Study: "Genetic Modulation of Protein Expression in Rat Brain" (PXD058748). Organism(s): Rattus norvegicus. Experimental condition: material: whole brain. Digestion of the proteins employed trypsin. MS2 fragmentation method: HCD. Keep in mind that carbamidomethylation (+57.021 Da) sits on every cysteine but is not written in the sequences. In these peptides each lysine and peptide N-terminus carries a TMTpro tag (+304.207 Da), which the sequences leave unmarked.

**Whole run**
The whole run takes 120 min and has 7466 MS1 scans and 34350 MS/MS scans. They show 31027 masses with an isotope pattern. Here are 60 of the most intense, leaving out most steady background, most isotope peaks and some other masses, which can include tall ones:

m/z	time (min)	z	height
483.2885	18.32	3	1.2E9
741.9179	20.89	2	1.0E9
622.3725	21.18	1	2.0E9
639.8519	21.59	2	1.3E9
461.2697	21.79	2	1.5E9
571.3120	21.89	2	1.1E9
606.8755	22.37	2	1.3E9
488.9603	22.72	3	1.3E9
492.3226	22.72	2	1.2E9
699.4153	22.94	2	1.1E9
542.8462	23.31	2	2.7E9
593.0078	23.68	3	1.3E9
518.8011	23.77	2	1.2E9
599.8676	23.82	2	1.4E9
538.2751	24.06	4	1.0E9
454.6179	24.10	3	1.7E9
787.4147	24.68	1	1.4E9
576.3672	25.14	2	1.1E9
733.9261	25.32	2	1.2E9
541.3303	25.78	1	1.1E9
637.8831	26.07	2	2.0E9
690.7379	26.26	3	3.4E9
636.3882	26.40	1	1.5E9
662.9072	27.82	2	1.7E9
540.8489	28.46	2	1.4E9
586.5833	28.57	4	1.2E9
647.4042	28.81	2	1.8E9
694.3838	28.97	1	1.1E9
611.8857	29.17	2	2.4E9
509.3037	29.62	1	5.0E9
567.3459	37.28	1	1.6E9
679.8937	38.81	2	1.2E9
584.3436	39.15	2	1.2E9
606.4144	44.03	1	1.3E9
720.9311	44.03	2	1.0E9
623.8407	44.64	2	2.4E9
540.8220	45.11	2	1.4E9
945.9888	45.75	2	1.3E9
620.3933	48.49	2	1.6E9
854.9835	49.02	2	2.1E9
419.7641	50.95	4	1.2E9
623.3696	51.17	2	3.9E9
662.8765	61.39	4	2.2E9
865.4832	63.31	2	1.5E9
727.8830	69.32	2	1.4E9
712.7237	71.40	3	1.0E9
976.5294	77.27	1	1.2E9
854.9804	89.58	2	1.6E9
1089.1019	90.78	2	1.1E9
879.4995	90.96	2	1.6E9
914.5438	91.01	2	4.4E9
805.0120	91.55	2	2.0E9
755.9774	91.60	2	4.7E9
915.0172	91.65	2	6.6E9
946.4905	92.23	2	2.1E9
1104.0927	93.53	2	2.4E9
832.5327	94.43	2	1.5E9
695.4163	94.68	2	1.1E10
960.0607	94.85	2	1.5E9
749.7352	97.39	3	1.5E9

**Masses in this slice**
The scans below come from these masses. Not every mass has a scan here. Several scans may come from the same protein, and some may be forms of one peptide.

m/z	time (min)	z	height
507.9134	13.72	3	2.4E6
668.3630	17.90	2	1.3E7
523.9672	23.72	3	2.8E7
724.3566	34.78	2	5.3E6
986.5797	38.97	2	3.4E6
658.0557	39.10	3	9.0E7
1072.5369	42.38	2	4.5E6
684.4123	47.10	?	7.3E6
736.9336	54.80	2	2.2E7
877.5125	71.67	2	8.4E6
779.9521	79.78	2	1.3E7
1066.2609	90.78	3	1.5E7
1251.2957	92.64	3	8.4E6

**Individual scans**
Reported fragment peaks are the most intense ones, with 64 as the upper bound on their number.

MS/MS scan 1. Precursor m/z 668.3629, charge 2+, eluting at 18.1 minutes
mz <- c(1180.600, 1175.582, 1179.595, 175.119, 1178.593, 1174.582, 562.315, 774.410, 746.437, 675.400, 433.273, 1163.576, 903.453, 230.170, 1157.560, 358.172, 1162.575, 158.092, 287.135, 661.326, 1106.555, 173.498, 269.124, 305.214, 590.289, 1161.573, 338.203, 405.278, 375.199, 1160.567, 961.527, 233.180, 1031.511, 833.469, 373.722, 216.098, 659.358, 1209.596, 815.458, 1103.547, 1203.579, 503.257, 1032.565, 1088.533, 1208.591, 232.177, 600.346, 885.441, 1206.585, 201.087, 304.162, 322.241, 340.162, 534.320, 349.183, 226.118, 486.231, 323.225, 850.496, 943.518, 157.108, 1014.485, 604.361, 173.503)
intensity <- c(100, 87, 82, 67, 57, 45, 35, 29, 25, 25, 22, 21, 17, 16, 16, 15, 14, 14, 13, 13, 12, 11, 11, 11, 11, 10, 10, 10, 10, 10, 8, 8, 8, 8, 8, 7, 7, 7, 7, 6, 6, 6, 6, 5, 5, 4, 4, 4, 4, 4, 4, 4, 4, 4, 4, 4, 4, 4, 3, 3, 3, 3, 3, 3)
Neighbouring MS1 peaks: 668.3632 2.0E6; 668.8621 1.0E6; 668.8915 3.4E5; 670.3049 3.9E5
Leading candidate: QELASQAER
Confidence: near certain
From: Nuclear mitotic apparatus protein 1 (Numa1, F1LW91)
Interpreted peaks:
- y1, 175.119
- b2, 562.315
- y7, 774.410
- b4, 746.437
- b3, 675.400
- b1, 433.273
- y8, 903.453
- y3-NH3, 358.172
- y1-NH3, 158.092
- y2-NH3, 287.135
- y6, 661.326
- intact tag, 305.214
- y5, 590.289
- a1, 405.278
- y3, 375.199
- b6, 961.527
- b5, 833.469
- prec-H2O^2, 659.358
- b5-H2O, 815.458
- y4, 503.257
- b7, 1032.565
- y8-H2O, 885.441
- y2, 304.162
- a2, 534.320
- y4-NH3, 486.231
- b6-H2O, 943.518
- y1-H2O, 157.108

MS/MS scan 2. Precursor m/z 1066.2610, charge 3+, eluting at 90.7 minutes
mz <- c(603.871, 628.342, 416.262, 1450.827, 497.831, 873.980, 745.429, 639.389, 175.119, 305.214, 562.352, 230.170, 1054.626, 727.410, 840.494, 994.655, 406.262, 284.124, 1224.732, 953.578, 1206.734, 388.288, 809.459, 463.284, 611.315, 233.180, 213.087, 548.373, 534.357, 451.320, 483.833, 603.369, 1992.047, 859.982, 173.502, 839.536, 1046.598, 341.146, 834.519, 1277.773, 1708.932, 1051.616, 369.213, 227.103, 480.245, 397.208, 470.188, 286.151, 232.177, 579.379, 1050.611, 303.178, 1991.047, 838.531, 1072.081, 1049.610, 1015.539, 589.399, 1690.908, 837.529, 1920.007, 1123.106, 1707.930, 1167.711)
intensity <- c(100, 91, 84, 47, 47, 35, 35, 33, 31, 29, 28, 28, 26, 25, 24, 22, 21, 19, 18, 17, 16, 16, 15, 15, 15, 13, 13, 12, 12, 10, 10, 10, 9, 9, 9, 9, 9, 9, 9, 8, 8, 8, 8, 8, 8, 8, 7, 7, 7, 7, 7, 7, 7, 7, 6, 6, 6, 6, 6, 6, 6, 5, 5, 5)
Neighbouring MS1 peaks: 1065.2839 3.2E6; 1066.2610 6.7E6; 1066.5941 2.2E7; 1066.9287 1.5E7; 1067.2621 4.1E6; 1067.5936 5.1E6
Leading candidate: TGVKPDAPDQEPEGLTLLVPDIQR
Confidence: near certain
From: Dual E2 ubiquitin-conjugating enzyme/E3 ubiquitin-protein ligase BIRC6 (Birc6, A0A0G2JZ53)
Interpreted peaks:
- b6^2, 603.871
- y5, 628.342
- y3, 416.262
- y13, 1450.827
- b4^2, 497.831
- b11^2, 873.980
- b9^2, 745.429
- b7^2, 639.389
- y1, 175.119
- intact tag, 305.214
- b3, 562.352
- y9, 1054.626
- y6, 727.410
- y7, 840.494
- b4, 994.655
- b1, 406.262
- internal-PDA, 284.124
- y11, 1224.732
- y8, 953.578
- b6, 1206.734
- b10^2, 809.459
- b2, 463.284
- y5-NH3, 611.315
- internal-PD, 213.087
- a3, 534.357
- y18 isotope, 1992.047
- internal-PDQ, 341.146
- b7, 1277.773
- y15 isotope, 1708.932
- internal-EP, 227.103
- internal-PEGL, 397.208
- internal-PDQE, 470.188
- y2-NH3, 286.151
- y2, 303.178
- y18, 1991.047
- b15^2, 1072.081
- b14^2, 1015.539
- internal-GVK, 589.399
- y15-NH3, 1690.908
- y17, 1920.007
- y15, 1707.930
- y10, 1167.711

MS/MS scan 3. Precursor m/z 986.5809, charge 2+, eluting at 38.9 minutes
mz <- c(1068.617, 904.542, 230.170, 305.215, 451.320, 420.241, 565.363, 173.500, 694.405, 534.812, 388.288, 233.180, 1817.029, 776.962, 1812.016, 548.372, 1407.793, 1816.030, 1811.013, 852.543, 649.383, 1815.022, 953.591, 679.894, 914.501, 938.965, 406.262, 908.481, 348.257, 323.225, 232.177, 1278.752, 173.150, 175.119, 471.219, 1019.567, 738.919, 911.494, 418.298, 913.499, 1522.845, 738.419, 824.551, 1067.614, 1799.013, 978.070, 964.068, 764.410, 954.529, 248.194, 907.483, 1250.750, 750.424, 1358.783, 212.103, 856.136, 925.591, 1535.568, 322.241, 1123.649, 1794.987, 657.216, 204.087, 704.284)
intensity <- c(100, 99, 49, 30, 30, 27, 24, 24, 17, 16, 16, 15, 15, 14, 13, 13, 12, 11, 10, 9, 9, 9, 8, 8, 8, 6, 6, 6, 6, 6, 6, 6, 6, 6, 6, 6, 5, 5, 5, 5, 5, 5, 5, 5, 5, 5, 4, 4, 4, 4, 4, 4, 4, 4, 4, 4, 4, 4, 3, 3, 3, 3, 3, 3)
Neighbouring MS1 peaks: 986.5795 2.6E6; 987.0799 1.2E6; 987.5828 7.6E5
Leading candidate: DKTDPLENK
Confidence: near certain
From: Calcium/calmodulin-dependent protein kinase type IV (Camk4, P13234)
Interpreted peaks:
- b4, 1068.617
- y5, 904.542
- intact tag, 305.215
- y1, 451.320
- b1, 420.241
- y2, 565.363
- y3, 694.405
- b4^2, 534.812
- y8^2, 776.962
- b7, 1407.793
- b2, 852.543
- internal-KTD, 649.383
- b3, 953.591
- b6, 1278.752
- y6, 1019.567
- a2, 824.551
- prec-NH3^2, 978.070
- a3, 925.591

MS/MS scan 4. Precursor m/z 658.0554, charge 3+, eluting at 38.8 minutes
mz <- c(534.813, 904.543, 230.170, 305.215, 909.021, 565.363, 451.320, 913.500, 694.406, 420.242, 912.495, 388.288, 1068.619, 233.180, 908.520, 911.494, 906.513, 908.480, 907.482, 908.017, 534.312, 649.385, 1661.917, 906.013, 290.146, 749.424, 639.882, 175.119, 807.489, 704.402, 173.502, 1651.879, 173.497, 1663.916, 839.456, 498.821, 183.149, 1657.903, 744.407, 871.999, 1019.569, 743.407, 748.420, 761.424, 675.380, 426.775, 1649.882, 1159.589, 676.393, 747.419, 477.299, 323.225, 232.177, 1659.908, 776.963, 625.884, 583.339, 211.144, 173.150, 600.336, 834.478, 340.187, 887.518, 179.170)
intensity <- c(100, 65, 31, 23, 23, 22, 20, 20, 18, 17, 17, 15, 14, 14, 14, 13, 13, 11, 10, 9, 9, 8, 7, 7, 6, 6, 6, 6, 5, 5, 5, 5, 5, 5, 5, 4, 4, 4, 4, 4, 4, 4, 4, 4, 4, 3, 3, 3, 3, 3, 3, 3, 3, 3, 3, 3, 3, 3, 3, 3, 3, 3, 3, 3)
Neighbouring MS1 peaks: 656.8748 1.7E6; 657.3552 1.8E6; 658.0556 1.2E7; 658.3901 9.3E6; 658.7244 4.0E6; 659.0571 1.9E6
The same neutral mass as scan 3, at another charge and at about the same time. Shared peaks include that scan's b4, b4^2, y1, y2, y3, y5, y6 and y8^2.
Leading candidate: DKTDPLENK
Confidence: near certain
From: Calcium/calmodulin-dependent protein kinase type IV (Camk4, P13234)
Interpreted peaks:
- b4^2, 534.813
- y5, 904.543
- intact tag, 305.215
- y2, 565.363
- y1, 451.320
- y3, 694.406
- b1, 420.242
- b4, 1068.619
- internal-KTD, 649.385
- b6^2, 639.882
- y4, 807.489
- b7^2, 704.402
- internal-PL-CO, 183.149
- y6, 1019.569
- b8^2, 761.424
- b2^2, 426.775
- y3-H2O, 676.393
- b3^2, 477.299
- y8^2, 776.963
- b5^2, 583.339
- internal-PL, 211.144
- internal-PLE, 340.187
- y5-NH3, 887.518

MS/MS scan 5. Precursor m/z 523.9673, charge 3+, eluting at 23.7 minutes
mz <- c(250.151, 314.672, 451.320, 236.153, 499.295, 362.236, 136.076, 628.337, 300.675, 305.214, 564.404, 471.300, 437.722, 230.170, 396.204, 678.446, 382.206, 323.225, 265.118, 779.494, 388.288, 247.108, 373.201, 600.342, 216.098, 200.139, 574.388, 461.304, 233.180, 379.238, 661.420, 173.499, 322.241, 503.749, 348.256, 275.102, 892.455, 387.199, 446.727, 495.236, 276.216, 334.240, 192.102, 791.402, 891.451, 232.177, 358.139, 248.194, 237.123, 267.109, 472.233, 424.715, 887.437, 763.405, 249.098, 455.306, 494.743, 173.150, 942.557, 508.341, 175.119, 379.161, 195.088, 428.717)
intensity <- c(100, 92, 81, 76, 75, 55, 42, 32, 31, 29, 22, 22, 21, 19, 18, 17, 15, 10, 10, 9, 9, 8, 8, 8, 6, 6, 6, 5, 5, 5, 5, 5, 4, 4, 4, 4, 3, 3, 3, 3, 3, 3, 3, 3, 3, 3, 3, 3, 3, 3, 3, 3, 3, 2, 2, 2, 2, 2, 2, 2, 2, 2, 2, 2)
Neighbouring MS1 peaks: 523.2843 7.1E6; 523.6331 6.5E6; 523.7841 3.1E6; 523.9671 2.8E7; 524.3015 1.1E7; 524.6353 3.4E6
Leading candidate: GHEYTNIK
Confidence: near certain
From: Tyrosine-protein phosphatase non-receptor type 11 (Ptpn11, P41499)
Interpreted peaks:
- b2^2, 250.151
- b3^2, 314.672
- y1, 451.320
- b2, 499.295
- b1, 362.236
- imm(Y), 136.076
- b3, 628.337
- intact tag, 305.214
- y2, 564.404
- a2, 471.300
- b5-H2O^2, 437.722
- b4^2, 396.204
- y3, 678.446
- internal-YT, 265.118
- y4, 779.494
- internal-YT-H2O, 247.108
- a3, 600.342
- internal-TN, 216.098
- y3-NH3, 661.420
- b6^2, 503.749
- b5, 892.455
- b4-H2O^2, 387.199
- b5^2, 446.727
- b6-NH3^2, 495.236
- a1, 334.240
- b4, 791.402
- internal-YT-CO, 237.123
- internal-HE, 267.109
- a4, 763.405
- internal-HE-H2O, 249.098
- b6-H2O^2, 494.743
- y5, 942.557
- internal-YTN, 379.161

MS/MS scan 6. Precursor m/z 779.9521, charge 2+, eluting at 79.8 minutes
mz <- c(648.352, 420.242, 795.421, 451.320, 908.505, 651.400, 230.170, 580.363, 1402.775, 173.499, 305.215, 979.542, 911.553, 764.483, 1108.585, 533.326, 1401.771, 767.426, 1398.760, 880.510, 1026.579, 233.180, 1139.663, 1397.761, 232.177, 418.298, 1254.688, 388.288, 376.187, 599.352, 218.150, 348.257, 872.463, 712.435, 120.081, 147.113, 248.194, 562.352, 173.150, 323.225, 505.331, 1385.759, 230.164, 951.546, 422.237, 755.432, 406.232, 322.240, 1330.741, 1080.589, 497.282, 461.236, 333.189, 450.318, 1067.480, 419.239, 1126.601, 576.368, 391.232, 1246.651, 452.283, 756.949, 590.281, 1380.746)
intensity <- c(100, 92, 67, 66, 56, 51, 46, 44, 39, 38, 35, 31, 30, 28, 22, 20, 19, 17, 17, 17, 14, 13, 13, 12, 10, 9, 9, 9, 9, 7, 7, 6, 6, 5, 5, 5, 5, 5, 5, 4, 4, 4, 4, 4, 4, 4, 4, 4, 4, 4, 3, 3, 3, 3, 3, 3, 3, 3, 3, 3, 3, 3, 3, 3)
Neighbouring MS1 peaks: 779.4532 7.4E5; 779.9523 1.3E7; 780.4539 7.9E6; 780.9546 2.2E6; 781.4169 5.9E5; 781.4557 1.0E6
Leading candidate: DIDFLAEK
Confidence: near certain
From: Inosine-5'-monophosphate dehydrogenase 1 (Impdh1, D3ZLZ7)
Interpreted peaks:
- b3, 648.352
- b1, 420.242
- b4, 795.421
- y1, 451.320
- b5, 908.505
- y3, 651.400
- y2, 580.363
- intact tag, 305.215
- b6, 979.542
- y5, 911.553
- y4, 764.483
- b7, 1108.585
- b2, 533.326
- a4, 767.426
- a5, 880.510
- y6, 1026.579
- y7, 1139.663
- internal-IDF, 376.187
- imm(F), 120.081
- y2-H2O, 562.352
- a2, 505.331
- a6, 951.546
- a7, 1080.589
- internal-FLAE, 461.236

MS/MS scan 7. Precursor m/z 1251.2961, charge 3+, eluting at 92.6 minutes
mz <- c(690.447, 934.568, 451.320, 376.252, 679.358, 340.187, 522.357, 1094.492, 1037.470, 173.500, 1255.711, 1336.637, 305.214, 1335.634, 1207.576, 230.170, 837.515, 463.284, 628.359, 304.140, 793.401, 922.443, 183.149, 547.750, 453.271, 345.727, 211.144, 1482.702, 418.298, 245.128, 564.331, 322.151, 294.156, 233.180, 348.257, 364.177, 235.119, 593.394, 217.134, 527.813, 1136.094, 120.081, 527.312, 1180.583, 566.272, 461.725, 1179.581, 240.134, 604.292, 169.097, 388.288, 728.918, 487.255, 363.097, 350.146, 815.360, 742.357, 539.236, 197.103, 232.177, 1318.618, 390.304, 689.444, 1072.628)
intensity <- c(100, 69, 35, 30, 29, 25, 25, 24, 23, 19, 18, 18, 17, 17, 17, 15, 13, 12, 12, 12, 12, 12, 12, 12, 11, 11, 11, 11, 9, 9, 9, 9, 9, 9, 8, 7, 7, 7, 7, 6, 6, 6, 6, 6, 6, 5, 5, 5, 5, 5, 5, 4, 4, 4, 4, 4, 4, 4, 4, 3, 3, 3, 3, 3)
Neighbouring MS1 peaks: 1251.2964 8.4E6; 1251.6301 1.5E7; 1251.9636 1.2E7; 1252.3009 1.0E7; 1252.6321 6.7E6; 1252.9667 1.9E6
Leading candidate: ASTDNEDGLQFPLELCSDSLPSHPFPAAK
Confidence: near certain
From: C2 calcium-dependent domain containing 5 (C2cd5, A0ABK0LND7)
Interpreted peaks:
- y4, 690.447
- y6, 934.568
- y1, 451.320
- b1, 376.252
- b4, 679.358
- internal-PLE, 340.187
- y2, 522.357
- b8, 1094.492
- b7, 1037.470
- y9, 1255.711
- b10 isotope, 1336.637
- intact tag, 305.214
- b10, 1335.634
- b9, 1207.576
- y5, 837.515
- b2, 463.284
- y9^2, 628.359
- internal-PSH-H2O, 304.140
- b5, 793.401
- b6, 922.443
- internal-PL-CO, 183.149
- internal-PLEL, 453.271
- y4^2, 345.727
- internal-PL, 211.144
- b11, 1482.702
- internal-FP, 245.128
- b3, 564.331
- internal-PSH, 322.151
- a1, 348.257
- internal-HP, 235.119
- y3, 593.394
- internal-FP-CO, 217.134
- imm(F), 120.081
- a9 isotope, 1180.583
- internal-PSHPF, 566.272
- a9, 1179.581
- internal-PAA, 240.134
- internal-PA, 169.097
- internal-FPLE, 487.255
- internal-CSD, 363.097
- b10-NH3, 1318.618

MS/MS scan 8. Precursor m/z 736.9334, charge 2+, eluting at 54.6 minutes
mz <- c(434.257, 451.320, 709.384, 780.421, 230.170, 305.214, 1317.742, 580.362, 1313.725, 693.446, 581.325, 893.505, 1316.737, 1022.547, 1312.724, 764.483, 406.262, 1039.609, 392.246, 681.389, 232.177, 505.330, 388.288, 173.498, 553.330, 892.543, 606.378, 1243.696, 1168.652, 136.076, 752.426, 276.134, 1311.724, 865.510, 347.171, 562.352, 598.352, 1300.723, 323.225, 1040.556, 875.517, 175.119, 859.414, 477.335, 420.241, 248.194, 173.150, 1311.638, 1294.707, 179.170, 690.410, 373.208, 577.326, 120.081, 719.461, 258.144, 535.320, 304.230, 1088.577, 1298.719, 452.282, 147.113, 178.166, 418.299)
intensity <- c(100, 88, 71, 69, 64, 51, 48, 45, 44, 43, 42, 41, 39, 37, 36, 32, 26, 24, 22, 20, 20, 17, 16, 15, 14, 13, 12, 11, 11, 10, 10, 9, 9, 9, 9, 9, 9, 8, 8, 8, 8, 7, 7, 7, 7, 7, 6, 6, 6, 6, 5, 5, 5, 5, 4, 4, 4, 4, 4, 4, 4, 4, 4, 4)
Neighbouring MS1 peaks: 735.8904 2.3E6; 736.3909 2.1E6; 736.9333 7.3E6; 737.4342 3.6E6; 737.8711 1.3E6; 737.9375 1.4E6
Leading candidate: EFQALEK
Confidence: near certain
From: Nucleosome assembly protein 1-like 5 (Nap1l5, Q5PPG6)
Interpreted peaks:
- b1, 434.257
- y1, 451.320
- b3, 709.384
- b4, 780.421
- intact tag, 305.214
- y2, 580.362
- y3, 693.446
- b2, 581.325
- b5, 893.505
- b6, 1022.547
- y4, 764.483
- a1, 406.262
- y6, 1039.609
- a3, 681.389
- a2, 553.330
- y5, 892.543
- a4, 752.426
- internal-FQ, 276.134
- a5, 865.510
- internal-FQA, 347.171
- y2-H2O, 562.352
- y5-NH3, 875.517
- imm(F), 120.081

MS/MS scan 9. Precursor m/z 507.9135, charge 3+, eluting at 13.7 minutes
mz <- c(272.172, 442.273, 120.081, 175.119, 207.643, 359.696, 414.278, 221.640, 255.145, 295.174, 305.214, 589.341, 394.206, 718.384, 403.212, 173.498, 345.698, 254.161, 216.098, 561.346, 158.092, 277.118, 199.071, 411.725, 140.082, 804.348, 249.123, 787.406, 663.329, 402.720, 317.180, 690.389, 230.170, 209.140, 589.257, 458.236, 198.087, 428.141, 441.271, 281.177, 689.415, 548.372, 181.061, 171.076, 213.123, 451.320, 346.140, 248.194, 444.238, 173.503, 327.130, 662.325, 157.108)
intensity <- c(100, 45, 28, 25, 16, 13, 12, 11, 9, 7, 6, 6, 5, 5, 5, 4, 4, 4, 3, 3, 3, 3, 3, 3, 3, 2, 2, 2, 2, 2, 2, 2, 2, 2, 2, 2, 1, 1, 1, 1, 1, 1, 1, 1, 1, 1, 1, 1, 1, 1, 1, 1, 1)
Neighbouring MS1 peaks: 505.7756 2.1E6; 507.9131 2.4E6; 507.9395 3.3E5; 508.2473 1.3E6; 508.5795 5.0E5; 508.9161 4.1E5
Leading candidate: HFESQSDDPR
Confidence: near certain
From: Caspase-7 (Casp7, A6JI19)
Interpreted peaks:
- y2, 272.172
- b1, 442.273
- imm(F), 120.081
- y1, 175.119
- b3^2, 359.696
- a1, 414.278
- b1^2, 221.640
- y2-NH3, 255.145
- b2^2, 295.174
- intact tag, 305.214
- b2, 589.341
- b4-H2O^2, 394.206
- b3, 718.384
- b4^2, 403.212
- y2-H2O, 254.161
- internal-SQ, 216.098
- a2, 561.346
- y1-NH3, 158.092
- internal-FE, 277.118
- y7, 804.348
- internal-FE-CO, 249.123
- b4-H2O, 787.406
- a3, 690.389
- y5, 589.257
- b5-H2O^2, 458.236
- internal-SQ-H2O, 198.087
- y1-H2O, 157.108

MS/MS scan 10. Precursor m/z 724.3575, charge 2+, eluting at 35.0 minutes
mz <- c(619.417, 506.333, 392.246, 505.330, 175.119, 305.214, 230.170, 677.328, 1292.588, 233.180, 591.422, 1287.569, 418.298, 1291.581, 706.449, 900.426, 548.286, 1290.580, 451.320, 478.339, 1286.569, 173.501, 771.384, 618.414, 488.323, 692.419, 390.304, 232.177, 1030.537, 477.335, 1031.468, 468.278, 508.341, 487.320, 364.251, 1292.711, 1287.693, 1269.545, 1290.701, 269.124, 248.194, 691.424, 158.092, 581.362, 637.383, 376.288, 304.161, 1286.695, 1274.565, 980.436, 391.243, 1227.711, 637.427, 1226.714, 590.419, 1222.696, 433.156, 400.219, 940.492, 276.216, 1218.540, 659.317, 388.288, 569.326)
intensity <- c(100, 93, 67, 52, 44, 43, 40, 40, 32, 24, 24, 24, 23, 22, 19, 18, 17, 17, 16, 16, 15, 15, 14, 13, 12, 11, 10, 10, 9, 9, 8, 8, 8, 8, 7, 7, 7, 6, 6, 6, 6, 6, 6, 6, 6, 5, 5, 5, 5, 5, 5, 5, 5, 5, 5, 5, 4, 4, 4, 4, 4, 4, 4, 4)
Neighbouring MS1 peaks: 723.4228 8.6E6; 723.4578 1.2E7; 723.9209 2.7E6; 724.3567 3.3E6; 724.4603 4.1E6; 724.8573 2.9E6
Leading candidate: YTSDEMLER
Confidence: near certain
From: Actin binding LIM protein family, member 3 (Ablim3, A0ABK0M3S5)
Interpreted peaks:
- y1, 175.119
- intact tag, 305.214
- y5, 677.328
- b5, 900.426
- y4, 548.286
- b4, 771.384
- b6, 1031.468
- b1, 468.278
- y1-NH3, 158.092
- y2, 304.161
- y8, 980.436
- y3-NH3, 400.219
- y5-H2O, 659.317
- b2, 569.326

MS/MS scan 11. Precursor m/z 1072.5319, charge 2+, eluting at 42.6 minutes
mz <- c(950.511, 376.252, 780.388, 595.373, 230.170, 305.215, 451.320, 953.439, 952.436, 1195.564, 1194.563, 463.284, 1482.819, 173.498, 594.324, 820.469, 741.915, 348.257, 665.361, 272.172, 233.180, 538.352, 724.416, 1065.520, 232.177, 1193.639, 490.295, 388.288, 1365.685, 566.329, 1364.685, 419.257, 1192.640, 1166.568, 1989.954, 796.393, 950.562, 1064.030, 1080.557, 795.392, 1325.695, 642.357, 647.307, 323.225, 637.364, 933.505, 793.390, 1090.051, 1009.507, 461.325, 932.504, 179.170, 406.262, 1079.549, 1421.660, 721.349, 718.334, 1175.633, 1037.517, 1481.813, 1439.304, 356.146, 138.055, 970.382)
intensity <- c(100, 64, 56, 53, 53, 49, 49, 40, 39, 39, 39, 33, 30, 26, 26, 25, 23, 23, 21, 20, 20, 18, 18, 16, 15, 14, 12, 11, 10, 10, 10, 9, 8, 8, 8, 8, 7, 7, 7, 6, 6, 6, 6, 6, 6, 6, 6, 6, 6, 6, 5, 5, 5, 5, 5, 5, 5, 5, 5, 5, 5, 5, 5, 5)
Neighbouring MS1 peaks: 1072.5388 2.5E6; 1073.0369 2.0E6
Leading candidate: ASMADGDLEPEEGSK
Confidence: near certain
From: non-specific serine/threonine protein kinase (Ttbk1, A0A8I5ZQS3)
Interpreted peaks:
- y6, 950.511
- b1, 376.252
- b5, 780.388
- y3, 595.373
- intact tag, 305.215
- y1, 451.320
- b7 isotope, 953.439
- b7, 952.436
- b9 isotope, 1195.564
- b9, 1194.563
- b2, 463.284
- b3, 594.324
- a1, 348.257
- b4, 665.361
- y2, 538.352
- y4, 724.416
- b8, 1065.520
- y10 isotope, 1365.685
- a3, 566.329
- y10, 1364.685
- y8, 1192.640
- a9, 1166.568
- prec-NH3^2, 1064.030
- y7 isotope, 1080.557
- a4, 637.364
- y6-H2O isotope, 933.505
- y6-H2O, 932.504
- y7, 1079.549
- internal-EPE, 356.146

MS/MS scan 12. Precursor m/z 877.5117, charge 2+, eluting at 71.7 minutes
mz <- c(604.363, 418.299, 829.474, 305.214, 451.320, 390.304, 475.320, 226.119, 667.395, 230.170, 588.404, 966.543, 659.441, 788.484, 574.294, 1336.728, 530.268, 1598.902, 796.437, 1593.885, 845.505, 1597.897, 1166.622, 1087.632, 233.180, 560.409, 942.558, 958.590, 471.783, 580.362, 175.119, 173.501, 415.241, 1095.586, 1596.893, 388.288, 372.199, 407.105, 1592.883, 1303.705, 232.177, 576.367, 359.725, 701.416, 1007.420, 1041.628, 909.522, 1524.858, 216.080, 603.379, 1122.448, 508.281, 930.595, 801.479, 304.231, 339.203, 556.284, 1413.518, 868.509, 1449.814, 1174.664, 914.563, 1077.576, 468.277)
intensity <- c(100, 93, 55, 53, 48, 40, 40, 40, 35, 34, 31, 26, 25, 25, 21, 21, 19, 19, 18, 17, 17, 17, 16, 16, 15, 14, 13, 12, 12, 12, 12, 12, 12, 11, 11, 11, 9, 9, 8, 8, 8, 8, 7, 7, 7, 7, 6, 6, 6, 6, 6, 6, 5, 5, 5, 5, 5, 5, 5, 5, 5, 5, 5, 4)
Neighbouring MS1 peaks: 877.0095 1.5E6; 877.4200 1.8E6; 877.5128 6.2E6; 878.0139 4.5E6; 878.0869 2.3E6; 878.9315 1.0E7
Leading candidate: IGLAEGLESEK
Confidence: near certain
From: Receptor-type tyrosine-protein phosphatase zeta (Ptprz1, Q62656)
Interpreted peaks:
- b1, 418.299
- intact tag, 305.214
- y1, 451.320
- a1, 390.304
- b2, 475.320
- y3, 667.395
- b3, 588.404
- y6, 966.543
- b4, 659.441
- b5, 788.484
- y10, 1336.728
- y4, 796.437
- b6, 845.505
- y8, 1166.622
- b8, 1087.632
- a3, 560.409
- b7, 958.590
- y2, 580.362
- y7, 1095.586
- b10, 1303.705
- y5, 909.522
- a7, 930.595
- prec-H2O^2, 868.509
- b9, 1174.664
- y7-H2O, 1077.576

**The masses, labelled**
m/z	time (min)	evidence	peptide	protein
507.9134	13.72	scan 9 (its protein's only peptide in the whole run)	HFESQSDDPR	Casp7 (rests on one peptide)
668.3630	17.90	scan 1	QELASQAER	Numa1
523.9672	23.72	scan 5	GHEYTNIK	Ptpn11
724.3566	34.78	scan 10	YTSDEMLER	Ablim3
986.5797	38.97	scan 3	DKTDPLENK	Camk4
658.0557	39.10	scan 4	DKTDPLENK	Camk4
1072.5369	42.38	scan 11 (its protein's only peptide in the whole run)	ASMADGDLEPEEGSK	Ttbk1 (rests on one peptide)
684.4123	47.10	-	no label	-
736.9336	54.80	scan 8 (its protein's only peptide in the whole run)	EFQALEK	Nap1l5 (rests on one peptide)
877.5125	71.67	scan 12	IGLAEGLESEK	Ptprz1
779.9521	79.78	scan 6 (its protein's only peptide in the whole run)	DIDFLAEK	Impdh1 (rests on one peptide)
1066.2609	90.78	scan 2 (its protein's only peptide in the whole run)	TGVKPDAPDQEPEGLTLLVPDIQR	Birc6 (rests on one peptide)
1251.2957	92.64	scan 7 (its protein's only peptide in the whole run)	ASTDNEDGLQFPLELCSDSLPSHPFPAAK	C2cd5 (rests on one peptide)